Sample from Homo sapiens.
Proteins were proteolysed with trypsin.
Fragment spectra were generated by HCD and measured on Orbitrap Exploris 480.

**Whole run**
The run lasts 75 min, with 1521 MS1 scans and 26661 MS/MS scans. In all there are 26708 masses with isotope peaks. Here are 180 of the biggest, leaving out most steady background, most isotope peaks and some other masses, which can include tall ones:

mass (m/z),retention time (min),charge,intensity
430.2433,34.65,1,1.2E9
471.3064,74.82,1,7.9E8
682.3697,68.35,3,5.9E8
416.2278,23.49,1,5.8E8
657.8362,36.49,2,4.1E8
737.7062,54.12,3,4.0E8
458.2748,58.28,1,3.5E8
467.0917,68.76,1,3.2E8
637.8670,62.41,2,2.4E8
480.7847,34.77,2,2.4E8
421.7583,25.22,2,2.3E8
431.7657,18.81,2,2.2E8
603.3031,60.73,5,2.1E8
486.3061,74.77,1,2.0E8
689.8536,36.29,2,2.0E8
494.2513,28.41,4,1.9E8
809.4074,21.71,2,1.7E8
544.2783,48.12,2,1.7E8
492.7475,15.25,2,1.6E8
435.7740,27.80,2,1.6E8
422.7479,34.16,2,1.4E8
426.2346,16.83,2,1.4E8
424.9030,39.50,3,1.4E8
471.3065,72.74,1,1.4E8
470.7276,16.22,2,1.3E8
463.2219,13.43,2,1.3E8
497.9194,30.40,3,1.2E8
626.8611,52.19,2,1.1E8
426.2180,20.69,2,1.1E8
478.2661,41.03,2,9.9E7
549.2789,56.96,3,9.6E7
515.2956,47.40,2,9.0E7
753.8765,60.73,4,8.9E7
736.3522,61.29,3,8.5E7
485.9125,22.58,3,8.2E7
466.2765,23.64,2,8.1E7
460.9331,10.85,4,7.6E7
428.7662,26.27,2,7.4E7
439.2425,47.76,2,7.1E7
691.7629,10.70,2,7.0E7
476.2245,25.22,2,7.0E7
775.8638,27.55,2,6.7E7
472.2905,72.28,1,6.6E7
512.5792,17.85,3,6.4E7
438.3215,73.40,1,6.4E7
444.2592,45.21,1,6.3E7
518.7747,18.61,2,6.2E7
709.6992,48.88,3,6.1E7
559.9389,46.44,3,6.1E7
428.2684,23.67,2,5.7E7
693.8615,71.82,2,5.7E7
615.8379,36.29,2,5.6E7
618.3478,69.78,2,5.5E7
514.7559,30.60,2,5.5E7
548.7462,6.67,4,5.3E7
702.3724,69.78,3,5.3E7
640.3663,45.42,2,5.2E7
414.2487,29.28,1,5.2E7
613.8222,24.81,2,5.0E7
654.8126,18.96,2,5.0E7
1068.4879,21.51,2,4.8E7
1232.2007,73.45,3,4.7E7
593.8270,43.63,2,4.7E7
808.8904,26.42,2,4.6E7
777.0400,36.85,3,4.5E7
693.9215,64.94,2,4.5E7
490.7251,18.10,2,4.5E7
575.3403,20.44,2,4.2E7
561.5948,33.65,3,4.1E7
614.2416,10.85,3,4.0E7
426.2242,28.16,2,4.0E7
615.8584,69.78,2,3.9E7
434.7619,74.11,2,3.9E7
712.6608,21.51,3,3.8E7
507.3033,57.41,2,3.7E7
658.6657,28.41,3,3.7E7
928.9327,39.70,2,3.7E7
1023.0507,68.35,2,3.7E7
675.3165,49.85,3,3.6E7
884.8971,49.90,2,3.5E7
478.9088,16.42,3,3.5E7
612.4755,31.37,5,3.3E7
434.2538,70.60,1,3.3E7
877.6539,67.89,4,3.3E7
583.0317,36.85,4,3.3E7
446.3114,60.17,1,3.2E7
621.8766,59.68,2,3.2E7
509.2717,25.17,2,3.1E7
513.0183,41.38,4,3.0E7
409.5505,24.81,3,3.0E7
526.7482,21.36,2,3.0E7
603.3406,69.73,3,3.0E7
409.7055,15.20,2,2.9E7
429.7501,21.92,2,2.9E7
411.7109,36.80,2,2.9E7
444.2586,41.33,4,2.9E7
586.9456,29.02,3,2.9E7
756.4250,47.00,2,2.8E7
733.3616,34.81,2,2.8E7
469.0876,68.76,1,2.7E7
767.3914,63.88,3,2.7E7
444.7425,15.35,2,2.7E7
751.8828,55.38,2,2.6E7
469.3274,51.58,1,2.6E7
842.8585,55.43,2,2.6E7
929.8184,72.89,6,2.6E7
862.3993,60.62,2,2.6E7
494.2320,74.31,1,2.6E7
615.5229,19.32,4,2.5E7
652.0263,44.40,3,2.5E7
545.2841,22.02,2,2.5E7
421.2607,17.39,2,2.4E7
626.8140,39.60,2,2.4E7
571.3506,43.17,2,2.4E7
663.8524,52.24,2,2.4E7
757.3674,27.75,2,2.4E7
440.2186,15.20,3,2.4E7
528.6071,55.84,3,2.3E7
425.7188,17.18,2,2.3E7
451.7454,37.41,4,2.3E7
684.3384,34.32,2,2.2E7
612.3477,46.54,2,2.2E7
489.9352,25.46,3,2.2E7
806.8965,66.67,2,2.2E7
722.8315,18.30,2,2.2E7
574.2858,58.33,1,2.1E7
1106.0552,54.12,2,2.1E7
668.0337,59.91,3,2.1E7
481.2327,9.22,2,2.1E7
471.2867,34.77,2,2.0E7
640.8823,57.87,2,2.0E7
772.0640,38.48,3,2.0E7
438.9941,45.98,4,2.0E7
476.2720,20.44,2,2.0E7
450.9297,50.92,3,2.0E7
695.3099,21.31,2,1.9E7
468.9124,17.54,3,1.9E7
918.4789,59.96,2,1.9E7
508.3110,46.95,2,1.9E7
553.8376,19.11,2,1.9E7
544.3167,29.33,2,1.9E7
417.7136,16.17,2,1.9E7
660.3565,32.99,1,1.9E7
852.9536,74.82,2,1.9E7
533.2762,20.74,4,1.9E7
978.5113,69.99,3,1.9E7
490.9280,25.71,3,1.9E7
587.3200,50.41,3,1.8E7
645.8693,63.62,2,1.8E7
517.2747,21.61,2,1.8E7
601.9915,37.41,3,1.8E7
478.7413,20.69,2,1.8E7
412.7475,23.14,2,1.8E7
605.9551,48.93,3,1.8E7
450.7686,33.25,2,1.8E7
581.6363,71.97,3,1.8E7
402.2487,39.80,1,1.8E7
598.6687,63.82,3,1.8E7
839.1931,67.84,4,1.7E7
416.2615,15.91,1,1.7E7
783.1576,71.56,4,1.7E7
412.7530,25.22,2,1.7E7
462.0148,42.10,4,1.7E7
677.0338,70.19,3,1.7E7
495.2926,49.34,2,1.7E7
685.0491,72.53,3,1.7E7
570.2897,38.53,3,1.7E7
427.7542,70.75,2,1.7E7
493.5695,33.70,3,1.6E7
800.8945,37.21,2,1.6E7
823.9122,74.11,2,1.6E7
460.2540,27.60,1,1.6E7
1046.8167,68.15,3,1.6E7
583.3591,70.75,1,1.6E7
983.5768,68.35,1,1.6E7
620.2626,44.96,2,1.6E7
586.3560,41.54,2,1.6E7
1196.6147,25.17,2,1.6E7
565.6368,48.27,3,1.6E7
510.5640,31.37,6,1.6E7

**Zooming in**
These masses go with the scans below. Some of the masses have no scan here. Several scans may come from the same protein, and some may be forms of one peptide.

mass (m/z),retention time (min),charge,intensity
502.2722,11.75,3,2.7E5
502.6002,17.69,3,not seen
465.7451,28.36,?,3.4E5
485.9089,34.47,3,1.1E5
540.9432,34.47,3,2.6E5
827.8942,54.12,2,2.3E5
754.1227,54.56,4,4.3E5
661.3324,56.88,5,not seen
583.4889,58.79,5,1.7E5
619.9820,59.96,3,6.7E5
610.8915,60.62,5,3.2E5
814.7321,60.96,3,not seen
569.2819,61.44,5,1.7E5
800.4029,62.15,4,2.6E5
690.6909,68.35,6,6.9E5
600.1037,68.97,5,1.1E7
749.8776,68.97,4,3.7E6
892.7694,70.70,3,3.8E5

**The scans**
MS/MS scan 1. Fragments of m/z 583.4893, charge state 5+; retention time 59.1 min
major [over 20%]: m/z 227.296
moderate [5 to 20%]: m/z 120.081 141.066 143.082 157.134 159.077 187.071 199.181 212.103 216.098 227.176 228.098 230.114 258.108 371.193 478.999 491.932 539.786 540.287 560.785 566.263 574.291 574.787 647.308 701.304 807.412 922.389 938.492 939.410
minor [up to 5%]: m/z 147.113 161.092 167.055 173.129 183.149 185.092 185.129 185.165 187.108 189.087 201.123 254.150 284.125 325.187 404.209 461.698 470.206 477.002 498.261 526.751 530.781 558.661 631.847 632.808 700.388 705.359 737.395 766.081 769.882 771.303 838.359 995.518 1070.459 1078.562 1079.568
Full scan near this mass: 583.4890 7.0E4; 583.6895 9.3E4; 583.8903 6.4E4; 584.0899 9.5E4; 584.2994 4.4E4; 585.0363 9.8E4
Top hit: ADALTNAVAHVDDM[Oxidation]PNALSALSDLHAHK
Match probability: 90%
Source protein: Hemoglobin subunit alpha (HBA1, P69905) (or a close relative)
Peak identities:
147.113,y1
159.077,a2
187.071,b2
230.114,a3
258.108,b3
371.193,b4
404.209,y7++
491.932,y14+++
530.781,y10-H2O++
539.786,y10++
540.287,y10++ 13C
631.847,y12++
647.308,b13++
737.395,y14++
807.412,y7
1078.562,y10
1079.568,y10 13C

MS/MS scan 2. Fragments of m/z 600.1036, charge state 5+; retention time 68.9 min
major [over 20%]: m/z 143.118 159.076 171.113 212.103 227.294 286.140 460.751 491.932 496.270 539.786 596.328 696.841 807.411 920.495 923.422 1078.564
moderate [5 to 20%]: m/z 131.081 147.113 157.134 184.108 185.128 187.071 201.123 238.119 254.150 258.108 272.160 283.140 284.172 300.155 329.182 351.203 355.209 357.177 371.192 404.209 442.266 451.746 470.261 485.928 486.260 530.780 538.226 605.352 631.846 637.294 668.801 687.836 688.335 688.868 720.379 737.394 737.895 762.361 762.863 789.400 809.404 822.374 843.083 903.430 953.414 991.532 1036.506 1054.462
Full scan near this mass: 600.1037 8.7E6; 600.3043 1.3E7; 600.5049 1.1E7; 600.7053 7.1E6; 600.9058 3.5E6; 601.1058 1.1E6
Relative to scan 1, the neutral mass is about 83.07 Da heavier. Shared peaks include that scan's y1, y7, y7++, y10, y10++, y12++, y14++ and y14+++.
Top hit: VADALTNAVAHVDDMPNALSALSDLHAHK
Match probability: 99%
Source protein: Hemoglobin subunit alpha (HBA1, P69905) (or a close relative)
Peak identities:
131.081,int SA-CO
143.118,a2
147.113,y1
157.134,int AL-CO
159.076,int SA
171.113,b2
184.108,int PN-CO
185.128,int AL
187.071,int AD
201.123,int LS
212.103,int PN
254.150,int ALS-H2O
258.108,int ADA
272.160,int ALS
283.140,int PNA
284.172,y2
286.140,b3
300.155,int DAL
329.182,a4
355.209,y3
357.177,b4
371.192,int ADAL
404.209,y7++
442.266,a5
451.746,y8-H2O++
460.751,y8++
470.261,b5
491.932,y14+++
496.270,y9++
530.780,y10-H2O++
539.786,y10++
596.328,y11++
605.352,y5
631.846,y12++
687.836,b14-H2O++
688.335,b14-NH3++
688.868,y13++
696.841,b14++
720.379,y6
737.394,y14++
737.895,y14++ 13C
762.361,b15++
762.863,b15++ 13C
789.400,y7-H2O
807.411,y7
809.404,y23+++
843.083,y24+++
903.430,b18++
920.495,y8
991.532,y9
1078.564,y10

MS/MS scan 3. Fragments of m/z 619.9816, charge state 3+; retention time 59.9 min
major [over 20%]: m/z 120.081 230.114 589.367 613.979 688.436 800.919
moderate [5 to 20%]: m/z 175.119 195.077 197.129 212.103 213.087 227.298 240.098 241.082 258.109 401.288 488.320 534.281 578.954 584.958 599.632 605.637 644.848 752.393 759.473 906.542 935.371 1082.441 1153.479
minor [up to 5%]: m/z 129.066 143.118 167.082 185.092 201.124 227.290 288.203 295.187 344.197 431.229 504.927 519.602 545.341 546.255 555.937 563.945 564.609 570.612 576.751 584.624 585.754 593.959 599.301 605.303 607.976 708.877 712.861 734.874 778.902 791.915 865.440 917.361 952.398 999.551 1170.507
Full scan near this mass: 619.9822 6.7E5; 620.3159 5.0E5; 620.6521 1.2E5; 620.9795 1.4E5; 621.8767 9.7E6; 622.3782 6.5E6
Top hit: none found

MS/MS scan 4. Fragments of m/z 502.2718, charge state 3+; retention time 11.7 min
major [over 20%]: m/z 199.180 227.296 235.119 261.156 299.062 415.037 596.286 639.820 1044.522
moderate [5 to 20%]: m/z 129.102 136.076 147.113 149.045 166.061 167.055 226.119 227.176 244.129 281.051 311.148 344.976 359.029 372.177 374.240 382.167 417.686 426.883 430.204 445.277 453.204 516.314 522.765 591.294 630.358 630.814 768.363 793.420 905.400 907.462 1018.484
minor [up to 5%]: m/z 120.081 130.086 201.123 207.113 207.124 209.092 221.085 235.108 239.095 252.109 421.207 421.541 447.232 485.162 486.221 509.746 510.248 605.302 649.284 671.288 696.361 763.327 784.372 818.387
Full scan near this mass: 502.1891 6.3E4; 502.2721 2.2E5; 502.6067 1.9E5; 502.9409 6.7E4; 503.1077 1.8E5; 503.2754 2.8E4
Top hit: IIPHHNYNAAINK
Match probability: 99%
Source protein: Coagulation factor IX (F9, P00740)
Peak identities:
129.102,y1-H2O
130.086,y1-NH3
136.076,immonium Y
147.113,y1
199.180,a2
207.124,int PH-CO
227.176,b2
235.119,int PH
244.129,y2-NH3
252.109,int HN
261.156,y2
372.177,int PHH
374.240,y3
426.883,y11+++
445.277,y4
486.221,int PHHN
516.314,y5
522.765,y9++
591.294,y10++
630.358,y6
639.820,y11++
649.284,int PHHNY
696.361,y12++
763.327,int PHHNYN
793.420,y7
907.462,y8
1044.522,y9

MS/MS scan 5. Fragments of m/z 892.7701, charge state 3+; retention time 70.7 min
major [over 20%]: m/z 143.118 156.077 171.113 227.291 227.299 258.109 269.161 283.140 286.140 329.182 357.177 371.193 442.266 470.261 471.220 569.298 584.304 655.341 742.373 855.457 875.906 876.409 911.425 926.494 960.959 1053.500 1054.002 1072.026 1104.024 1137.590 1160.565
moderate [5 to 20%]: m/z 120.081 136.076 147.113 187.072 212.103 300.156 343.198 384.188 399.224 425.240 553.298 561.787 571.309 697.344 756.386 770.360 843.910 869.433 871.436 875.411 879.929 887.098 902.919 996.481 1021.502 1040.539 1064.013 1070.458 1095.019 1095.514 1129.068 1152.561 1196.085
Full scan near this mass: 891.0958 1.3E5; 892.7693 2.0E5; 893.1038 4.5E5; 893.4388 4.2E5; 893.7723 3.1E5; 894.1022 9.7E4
Relative to scan 2, this peptide measures about 320.19 Da lighter. Shared peaks include that scan's b2, b3, b4 and b5.
Top hit: VADALTNAVAHVDDM[Oxidation]PNALSALSDLH
Match probability: 98%
Source protein: Hemoglobin subunit alpha (HBA1, P69905) (or a close relative)
Peak identities:
143.118,a2
156.077,y1
171.113,b2
187.072,int AD
212.103,int PN
258.109,int ADA
269.161,y2
283.140,int PNA
286.140,b3
300.156,int DAL
329.182,a4
343.198,int ALSA
357.177,b4
371.193,int ADAL
384.188,y3
442.266,a5
470.261,b5
471.220,y4
553.298,b6-H2O
569.298,y11++
571.309,b6
584.304,y5
655.341,y6
742.373,y7
756.386,b8
770.360,b15++
855.457,b9
871.436,precursor-CH4SO+++
875.906,b17++
876.409,b17++ 13C
887.098,precursor-NH3+++
902.919,b18-NH3++
911.425,b18++
926.494,b10
960.959,y18++
996.481,y19++
1021.502,y20-CH4SO++
1040.539,y10
1053.500,y20++
1054.002,y20++ 13C
1072.026,y21-CH4SO++
1095.514,y21-NH3++
1104.024,y21++
1137.590,y11
1160.565,y22++
1196.085,y23++

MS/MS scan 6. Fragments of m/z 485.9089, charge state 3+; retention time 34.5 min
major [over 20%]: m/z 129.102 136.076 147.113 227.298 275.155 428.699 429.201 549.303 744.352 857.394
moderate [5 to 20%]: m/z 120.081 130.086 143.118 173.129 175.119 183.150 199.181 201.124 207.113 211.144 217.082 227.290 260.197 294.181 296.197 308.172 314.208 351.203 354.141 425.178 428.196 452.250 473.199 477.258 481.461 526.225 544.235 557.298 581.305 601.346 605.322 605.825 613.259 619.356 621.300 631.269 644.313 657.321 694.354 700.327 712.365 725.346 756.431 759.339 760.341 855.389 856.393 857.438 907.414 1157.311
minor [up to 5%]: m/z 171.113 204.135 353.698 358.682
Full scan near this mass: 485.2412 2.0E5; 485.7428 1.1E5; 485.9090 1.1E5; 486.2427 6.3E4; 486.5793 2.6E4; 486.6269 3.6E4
Top hit: EDRETLYPTFGK
Match probability: 99%
Source protein: V-type proton ATPase subunit d 2 (ATP6V0D2, Q8N8Y2)
Peak identities:
120.081,immonium F
129.102,y1-H2O
130.086,y1-NH3
136.076,immonium Y
147.113,y1
204.135,y2
217.082,a2
275.155,y5++
351.203,y3
452.250,y4
549.303,y5
613.259,b5-H2O
631.269,b5
694.354,y6-H2O
712.365,y6
744.352,b6
907.414,b7

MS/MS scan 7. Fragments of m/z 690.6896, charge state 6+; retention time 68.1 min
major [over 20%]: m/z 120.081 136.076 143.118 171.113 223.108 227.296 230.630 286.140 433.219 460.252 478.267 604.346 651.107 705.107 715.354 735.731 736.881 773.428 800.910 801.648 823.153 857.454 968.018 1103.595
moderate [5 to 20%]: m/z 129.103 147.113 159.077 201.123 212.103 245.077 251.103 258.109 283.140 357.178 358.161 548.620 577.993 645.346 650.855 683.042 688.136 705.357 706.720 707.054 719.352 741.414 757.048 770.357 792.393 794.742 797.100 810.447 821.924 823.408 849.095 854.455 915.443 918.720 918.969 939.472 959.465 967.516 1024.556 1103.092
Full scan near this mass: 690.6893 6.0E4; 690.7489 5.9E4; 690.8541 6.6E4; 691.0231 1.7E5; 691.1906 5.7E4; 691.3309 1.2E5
Top hit: VADALTNAVAHVDDM[Oxidation]PNALSALSDLHAHK[Carboxymethyl]LRVDPVNFK
Match probability: 30%
Alternatives: something else (confidence 70%)
Source protein: Hemoglobin subunit alpha (HBA1, P69905) (or a close relative), if the peptide is right
Peak identities:
120.081,immonium F
129.103,y1-H2O
143.118,a2
147.113,y1
171.113,b2
258.109,int ADA
283.140,int PNA
286.140,b3
357.178,b4
577.993,y14+++
604.346,y5
645.346,y16+++
683.042,y17+++
706.720,y18+++
707.054,y18+++ 13C
735.731,y19+++
741.414,y12++
770.357,b15++
773.428,y20+++
797.100,y21+++
967.516,y16++
968.018,y16++ 13C
1103.092,y19++
1103.595,y19++ 13C

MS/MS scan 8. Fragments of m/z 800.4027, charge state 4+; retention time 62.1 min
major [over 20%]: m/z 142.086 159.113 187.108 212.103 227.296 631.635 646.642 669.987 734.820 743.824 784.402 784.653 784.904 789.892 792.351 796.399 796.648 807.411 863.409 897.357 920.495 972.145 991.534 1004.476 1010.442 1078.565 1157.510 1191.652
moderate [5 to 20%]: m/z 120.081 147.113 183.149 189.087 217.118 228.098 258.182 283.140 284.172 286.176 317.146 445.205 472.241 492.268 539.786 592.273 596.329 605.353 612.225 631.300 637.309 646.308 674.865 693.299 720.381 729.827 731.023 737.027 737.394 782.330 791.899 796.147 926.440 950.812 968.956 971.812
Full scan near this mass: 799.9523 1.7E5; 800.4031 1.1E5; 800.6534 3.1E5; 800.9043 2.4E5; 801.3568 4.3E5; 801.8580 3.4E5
Compared with scan 1, the neutral mass is about 285.17 Da heavier. Shared peaks include that scan's y1, y7, y10, y10++ and y14++. Moved by the same mass, divided by the ion's charge: that scan's b2 to 472.241 (b4 here), b13++ to 789.892 (b15++ here).
Top hit: K[Carboxymethyl]VADALTNAVAHVDDM[Oxidation]PNALSALSDLHAHK
Match probability: 75%
Alternatives: something else (confidence 25%)
Source protein: Hemoglobin subunit alpha (HBA1, P69905) (or a close relative), if the peptide is right
Peak identities:
147.113,y1
159.113,a1
212.103,int PN
258.182,a2
283.140,int PNA
284.172,y2
286.176,b2
472.241,b4
492.268,y4
539.786,y10++
596.329,y11++
605.353,y5
646.308,b18+++
646.642,b18+++ 13C
669.987,b19+++
674.865,b13++
720.381,y6
737.394,y14++
784.402,precursor-CH4SO++++
784.653,precursor-CH4SO++++ 13C
784.904,precursor-CH4SO++++ 13C2
789.892,b15++
796.147,precursor-NH3++++
796.399,precursor-NH3++++ 13C
796.648,precursor-NH3++++ 13C2
807.411,y7
863.409,b16++
920.495,y8
968.956,b18++
971.812,y28+++
972.145,y28+++ 13C
991.534,y9
1004.476,b19++
1078.565,y10
1191.652,y11

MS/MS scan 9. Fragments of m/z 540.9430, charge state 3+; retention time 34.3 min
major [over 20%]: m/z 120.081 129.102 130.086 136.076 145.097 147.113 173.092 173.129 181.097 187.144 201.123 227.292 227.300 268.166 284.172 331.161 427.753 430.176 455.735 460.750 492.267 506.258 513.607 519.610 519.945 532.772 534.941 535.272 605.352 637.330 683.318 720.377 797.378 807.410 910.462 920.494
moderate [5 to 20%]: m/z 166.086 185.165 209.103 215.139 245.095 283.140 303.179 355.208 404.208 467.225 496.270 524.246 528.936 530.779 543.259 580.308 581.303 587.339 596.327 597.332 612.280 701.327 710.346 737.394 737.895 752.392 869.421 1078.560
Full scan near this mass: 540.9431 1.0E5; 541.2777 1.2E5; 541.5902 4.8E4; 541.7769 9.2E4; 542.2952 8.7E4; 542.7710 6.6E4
Relative to scan 1, the neutral mass is about 1292.60 Da lighter. Shared peaks include that scan's y1, y7, y7++, y10 and y14++.
Top hit: M[Oxidation]PNALSALSDLHAHK
Match probability: 95%
Source protein: Hemoglobin subunit alpha (HBA1, P69905) (or a close relative)
Peak identities:
129.102,y1-H2O
130.086,y1-NH3
147.113,y1
181.097,b2-CH4SO
245.095,b2
283.140,int PNA
284.172,y2
303.179,y5++
355.208,y3
404.208,y7++
430.176,b4
460.750,y8++
492.267,y4
496.270,y9++
519.610,precursor-CH4SO+++
519.945,precursor-CH4SO+++ 13C
530.779,y10-H2O++
534.941,precursor-H2O+++
535.272,precursor-NH3+++
543.259,b5
596.327,y11++
605.352,y5
612.280,b6-H2O
637.330,b7-CH4SO
683.318,b7-H2O
701.327,b7
720.377,y6
737.394,y14++
737.895,y14++ 13C
797.378,b8-NH3
807.410,y7
920.494,y8
1078.560,y10

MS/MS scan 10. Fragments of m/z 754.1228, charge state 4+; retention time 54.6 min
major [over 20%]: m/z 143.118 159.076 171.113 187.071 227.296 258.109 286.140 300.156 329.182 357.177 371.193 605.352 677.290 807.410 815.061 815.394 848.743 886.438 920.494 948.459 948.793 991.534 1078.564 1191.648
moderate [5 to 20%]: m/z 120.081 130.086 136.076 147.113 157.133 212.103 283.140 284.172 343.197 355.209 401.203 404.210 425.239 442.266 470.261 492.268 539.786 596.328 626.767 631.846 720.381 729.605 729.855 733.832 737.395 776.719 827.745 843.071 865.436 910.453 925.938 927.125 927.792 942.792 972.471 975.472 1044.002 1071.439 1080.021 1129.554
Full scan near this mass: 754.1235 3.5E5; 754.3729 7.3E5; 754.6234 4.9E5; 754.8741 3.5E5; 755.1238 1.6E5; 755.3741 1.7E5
Against scan 2, this peptide measures about 16.98 Da heavier. The peaks in common include scan 2's y7++, y8, y9, y10, y10++, y11++, y12++ and y14++. Moved by the same mass, divided by the ion's charge: scan 2's y23+++ to 815.061, y24+++ to 848.743.
Top hit: VADALTN[Deamidated]AVAHVDDM[Oxidation]PNALSALSDLHAHK
Match probability: 80%
Alternatives: something else (confidence 20%)
Source protein: Hemoglobin subunit alpha (HBA1, P69905) (or a close relative), if the peptide is right
Peak identities:
130.086,y1-NH3
143.118,a2
147.113,y1
159.076,int SA
171.113,b2
187.071,int AD
212.103,int PN
258.109,int ADA
283.140,int PNA
284.172,y2
286.140,b3
300.156,int DAL
329.182,a4
343.197,int ALSA
355.209,y3
357.177,b4
371.193,int ADAL
401.203,int DALT
404.210,y7++
442.266,a5
470.261,b5
492.268,y4
539.786,y10++
596.328,y11++
605.352,y5
631.846,y12++
720.381,y6
737.395,y14++
776.719,y22+++
807.410,y7
815.061,y23+++
815.394,y23+++ 13C
848.743,y24+++
886.438,y25+++
910.453,b10-NH3
920.494,y8
925.938,y17++
948.459,y27+++
948.793,y27+++ 13C
975.472,y18++
991.534,y9
1044.002,y19++
1078.564,y10
1191.648,y11

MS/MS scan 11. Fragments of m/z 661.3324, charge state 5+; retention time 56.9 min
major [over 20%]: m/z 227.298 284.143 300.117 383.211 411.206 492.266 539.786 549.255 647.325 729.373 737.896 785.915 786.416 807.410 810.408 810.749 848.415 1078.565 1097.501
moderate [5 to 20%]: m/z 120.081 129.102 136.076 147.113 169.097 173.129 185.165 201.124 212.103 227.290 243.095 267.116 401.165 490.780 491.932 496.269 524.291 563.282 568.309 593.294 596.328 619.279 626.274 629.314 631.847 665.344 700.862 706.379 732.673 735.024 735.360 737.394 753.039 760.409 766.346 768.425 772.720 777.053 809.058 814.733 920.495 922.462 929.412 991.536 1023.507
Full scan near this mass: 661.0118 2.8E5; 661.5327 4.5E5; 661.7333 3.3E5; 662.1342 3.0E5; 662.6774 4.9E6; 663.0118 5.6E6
Top hit: K[Hex]VADALTNAVAHVDDM[Oxidation]PNALSALSDLHAHK
Match probability: 40%
Alternatives: something else (confidence 60%)
Source protein: Hemoglobin subunit alpha (HBA1, P69905) (or a close relative), if the peptide is right
Peak identities:
129.102,y1-H2O
147.113,y1
491.932,y14+++
492.266,y4
496.269,y9++
539.786,y10++
596.328,y11++
629.314,b5-H2O
631.847,y12++
647.325,b5
737.394,y14++
737.896,y14++ 13C
753.039,y21+++
760.409,b6
807.410,y7
814.733,y23+++
848.415,y24+++
920.495,y8
991.536,y9
1078.565,y10

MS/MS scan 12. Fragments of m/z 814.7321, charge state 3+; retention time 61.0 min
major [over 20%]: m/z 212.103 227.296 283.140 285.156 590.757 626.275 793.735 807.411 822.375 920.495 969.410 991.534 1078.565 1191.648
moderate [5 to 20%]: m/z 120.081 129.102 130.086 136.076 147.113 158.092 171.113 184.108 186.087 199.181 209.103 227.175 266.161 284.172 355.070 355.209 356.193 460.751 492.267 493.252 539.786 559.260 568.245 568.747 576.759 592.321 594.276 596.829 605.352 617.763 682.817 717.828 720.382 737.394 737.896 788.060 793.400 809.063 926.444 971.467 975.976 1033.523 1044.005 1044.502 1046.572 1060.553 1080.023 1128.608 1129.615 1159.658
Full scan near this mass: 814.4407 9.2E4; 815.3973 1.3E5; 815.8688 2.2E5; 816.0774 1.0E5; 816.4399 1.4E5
Relative to scan 1, this peptide measures about 471.24 Da lighter. Shared peaks include that scan's y1, y7, y10, y10++ and y14++.
Top hit: NAVAHVDDM[Oxidation]PNALSALSDLHAHK
Match probability: 99%
Source protein: Hemoglobin subunit alpha (HBA1, P69905) (or a close relative)
Peak identities:
129.102,y1-H2O
130.086,y1-NH3
147.113,y1
158.092,a2
171.113,int AV
184.108,int PN-CO
186.087,b2
209.103,int AH
212.103,int PN
266.161,y2-H2O
283.140,int PNA
284.172,y2
285.156,b3
355.209,y3
356.193,b4
460.751,y8++
492.267,y4
493.252,b5
539.786,y10++
590.757,b11++
592.321,b6
605.352,y5
617.763,b12-NH3++
626.275,b12++
682.817,b13++
720.382,y6
737.394,y14++
737.896,y14++ 13C
793.400,precursor-CH4SO+++
807.411,y7
809.063,precursor-NH3+++
822.375,b8
920.495,y8
969.410,b9
991.534,y9
1044.005,y19++
1044.502,b20++
1060.553,y10-H2O
1078.565,y10
1080.023,b21++
1191.648,y11

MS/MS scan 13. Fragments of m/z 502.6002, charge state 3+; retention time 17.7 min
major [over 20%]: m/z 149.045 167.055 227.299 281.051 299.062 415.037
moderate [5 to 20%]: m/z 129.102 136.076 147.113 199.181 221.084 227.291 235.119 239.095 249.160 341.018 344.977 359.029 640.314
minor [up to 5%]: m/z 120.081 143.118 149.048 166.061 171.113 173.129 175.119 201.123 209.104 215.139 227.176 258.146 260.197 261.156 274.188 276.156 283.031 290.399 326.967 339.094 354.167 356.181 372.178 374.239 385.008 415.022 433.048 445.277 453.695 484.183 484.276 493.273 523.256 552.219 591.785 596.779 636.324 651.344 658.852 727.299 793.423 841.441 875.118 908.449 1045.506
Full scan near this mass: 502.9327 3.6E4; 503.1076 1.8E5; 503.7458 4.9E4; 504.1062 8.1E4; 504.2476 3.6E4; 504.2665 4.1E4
Compared with scan 4, this peptide measures about 0.99 Da heavier. Shared peaks include that scan's b2, y1, y2, y3, y4 and y7. Shifted by that mass, divided by the ion's charge: that scan's y8 to 908.449, y9 to 1045.506, y9++ to 523.256, y10++ to 591.785, y11++ to 640.314.
Top hit: IIPHHN[Deamidated]YNAAINK
Match probability: 85%
Alternatives: something else (confidence 15%)
Source protein: Coagulation factor IX (F9, P00740)
Peak identities:
129.102,y1-H2O
136.076,immonium Y
147.113,y1
199.181,a2
227.176,b2
261.156,y2
374.239,y3
445.277,y4
523.256,y9++
591.785,y10++
640.314,y11++
793.423,y7
908.449,y8
1045.506,y9

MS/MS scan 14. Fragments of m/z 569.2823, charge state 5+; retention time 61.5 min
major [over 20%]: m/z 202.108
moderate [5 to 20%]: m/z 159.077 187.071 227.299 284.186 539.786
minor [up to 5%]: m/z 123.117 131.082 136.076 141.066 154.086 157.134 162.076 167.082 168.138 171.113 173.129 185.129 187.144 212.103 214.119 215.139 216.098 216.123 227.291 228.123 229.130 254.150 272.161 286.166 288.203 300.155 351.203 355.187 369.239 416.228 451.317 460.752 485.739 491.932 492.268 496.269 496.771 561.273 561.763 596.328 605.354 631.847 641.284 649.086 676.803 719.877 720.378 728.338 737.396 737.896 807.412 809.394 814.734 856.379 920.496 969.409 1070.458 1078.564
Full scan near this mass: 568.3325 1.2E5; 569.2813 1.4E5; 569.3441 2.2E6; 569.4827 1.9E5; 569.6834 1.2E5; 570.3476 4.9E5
Against scan 1, this peptide measures about 71.03 Da lighter. Recurring here: scan 1's y7, y10, y10++, y12++, y14++ and y14+++. Shifted by that mass: that scan's b3 to 187.071 (b2 here), b4 to 300.155 (b3 here).
Top hit: DALTNAVAHVDDM[Oxidation]PNALSALSDLHAHK
Match probability: 95%
Source protein: Hemoglobin subunit alpha (HBA1, P69905) (or a close relative)
Peak identities:
159.077,a2
187.071,b2
272.161,a3
300.155,b3
460.752,y8++
491.932,y14+++
492.268,y4
496.269,y9++
539.786,y10++
596.328,y11++
605.354,y5
631.847,y12++
720.378,y6
737.396,y14++
737.896,y14++ 13C
807.412,y7
814.734,y23+++
920.496,y8
1078.564,y10

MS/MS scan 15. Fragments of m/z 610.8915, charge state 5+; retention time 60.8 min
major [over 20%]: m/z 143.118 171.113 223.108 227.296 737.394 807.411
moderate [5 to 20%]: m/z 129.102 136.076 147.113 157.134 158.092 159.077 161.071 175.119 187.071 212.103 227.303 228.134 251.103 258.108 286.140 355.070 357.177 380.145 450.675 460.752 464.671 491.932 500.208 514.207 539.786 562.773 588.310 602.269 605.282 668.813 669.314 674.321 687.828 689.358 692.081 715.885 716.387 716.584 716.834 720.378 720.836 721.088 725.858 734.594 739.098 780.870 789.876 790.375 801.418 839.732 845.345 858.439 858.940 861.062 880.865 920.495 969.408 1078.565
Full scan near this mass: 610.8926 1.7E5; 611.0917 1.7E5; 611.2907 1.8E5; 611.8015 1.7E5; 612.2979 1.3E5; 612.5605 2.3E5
Top hit: VADALTNAVAHVDDM[Oxidation]PNALSALSDLHAHK, carrying a calcium ion in place of two protons (+37.947 Da) at an undetermined site
Match probability: 40%
Alternatives: something else (confidence 60%)
Source protein: Hemoglobin subunit alpha (HBA1, P69905) (or a close relative), if the peptide is right
Peak identities:
129.102,y1-H2O
143.118,a2
147.113,y1
171.113,b2
258.108,int ADA
286.140,b3
357.177,b4
460.752,y8++
491.932,y14+++
539.786,y10++
720.378,y6
737.394,y14++
807.411,y7
861.062,y24+++
920.495,y8
1078.565,y10

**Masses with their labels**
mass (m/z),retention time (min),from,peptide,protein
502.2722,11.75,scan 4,IIPHHNYNAAINK,F9
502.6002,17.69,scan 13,IIPHHN[Deamidated]YNAAINK,F9
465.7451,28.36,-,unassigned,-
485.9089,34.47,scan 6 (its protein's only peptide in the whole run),EDRETLYPTFGK,ATP6V0D2 (rests on one peptide)
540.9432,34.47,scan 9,M[Oxidation]PNALSALSDLHAHK,HBA1 (or a close relative)
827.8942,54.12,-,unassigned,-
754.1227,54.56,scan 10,VADALTN[Deamidated]AVAHVDDM[Oxidation]PNALSALSDLHAHK (uncertain),"HBA1 (or a close relative), if the peptide is right"
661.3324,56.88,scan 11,K[Hex]VADALTNAVAHVDDM[Oxidation]PNALSALSDLHAHK (only a guess),"HBA1 (or a close relative), if the peptide is right"
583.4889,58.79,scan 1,ADALTNAVAHVDDM[Oxidation]PNALSALSDLHAHK,HBA1 (or a close relative)
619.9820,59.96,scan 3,unassigned,-
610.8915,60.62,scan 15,VADALTNAVAHVDDM[Oxidation]PNALSALSDLHAHK + a calcium ion in place of two protons (+37.947 Da) (site open) (only a guess),"HBA1 (or a close relative), if the peptide is right"
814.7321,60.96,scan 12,NAVAHVDDM[Oxidation]PNALSALSDLHAHK,HBA1 (or a close relative)
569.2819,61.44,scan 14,DALTNAVAHVDDM[Oxidation]PNALSALSDLHAHK,HBA1 (or a close relative)
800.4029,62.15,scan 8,K[Carboxymethyl]VADALTNAVAHVDDM[Oxidation]PNALSALSDLHAHK (uncertain),"HBA1 (or a close relative), if the peptide is right"
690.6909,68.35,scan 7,VADALTNAVAHVDDM[Oxidation]PNALSALSDLHAHK[Carboxymethyl]LRVDPVNFK (only a guess),"HBA1 (or a close relative), if the peptide is right"
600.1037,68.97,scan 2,VADALTNAVAHVDDMPNALSALSDLHAHK,HBA1 (or a close relative)
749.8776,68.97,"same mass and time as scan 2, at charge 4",VADALTNAVAHVDDMPNALSALSDLHAHK,HBA1 (or a close relative)
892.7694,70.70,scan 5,VADALTNAVAHVDDM[Oxidation]PNALSALSDLH,HBA1 (or a close relative)

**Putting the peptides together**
- Scans 1, 2, 5, 9, 12 and 14: 6 peptides of Hemoglobin subunit alpha (HBA1, P69905). These scans cover residues 63-91 of its 142 residues. Scans 7, 8, 10, 11 and 15 may belong here too.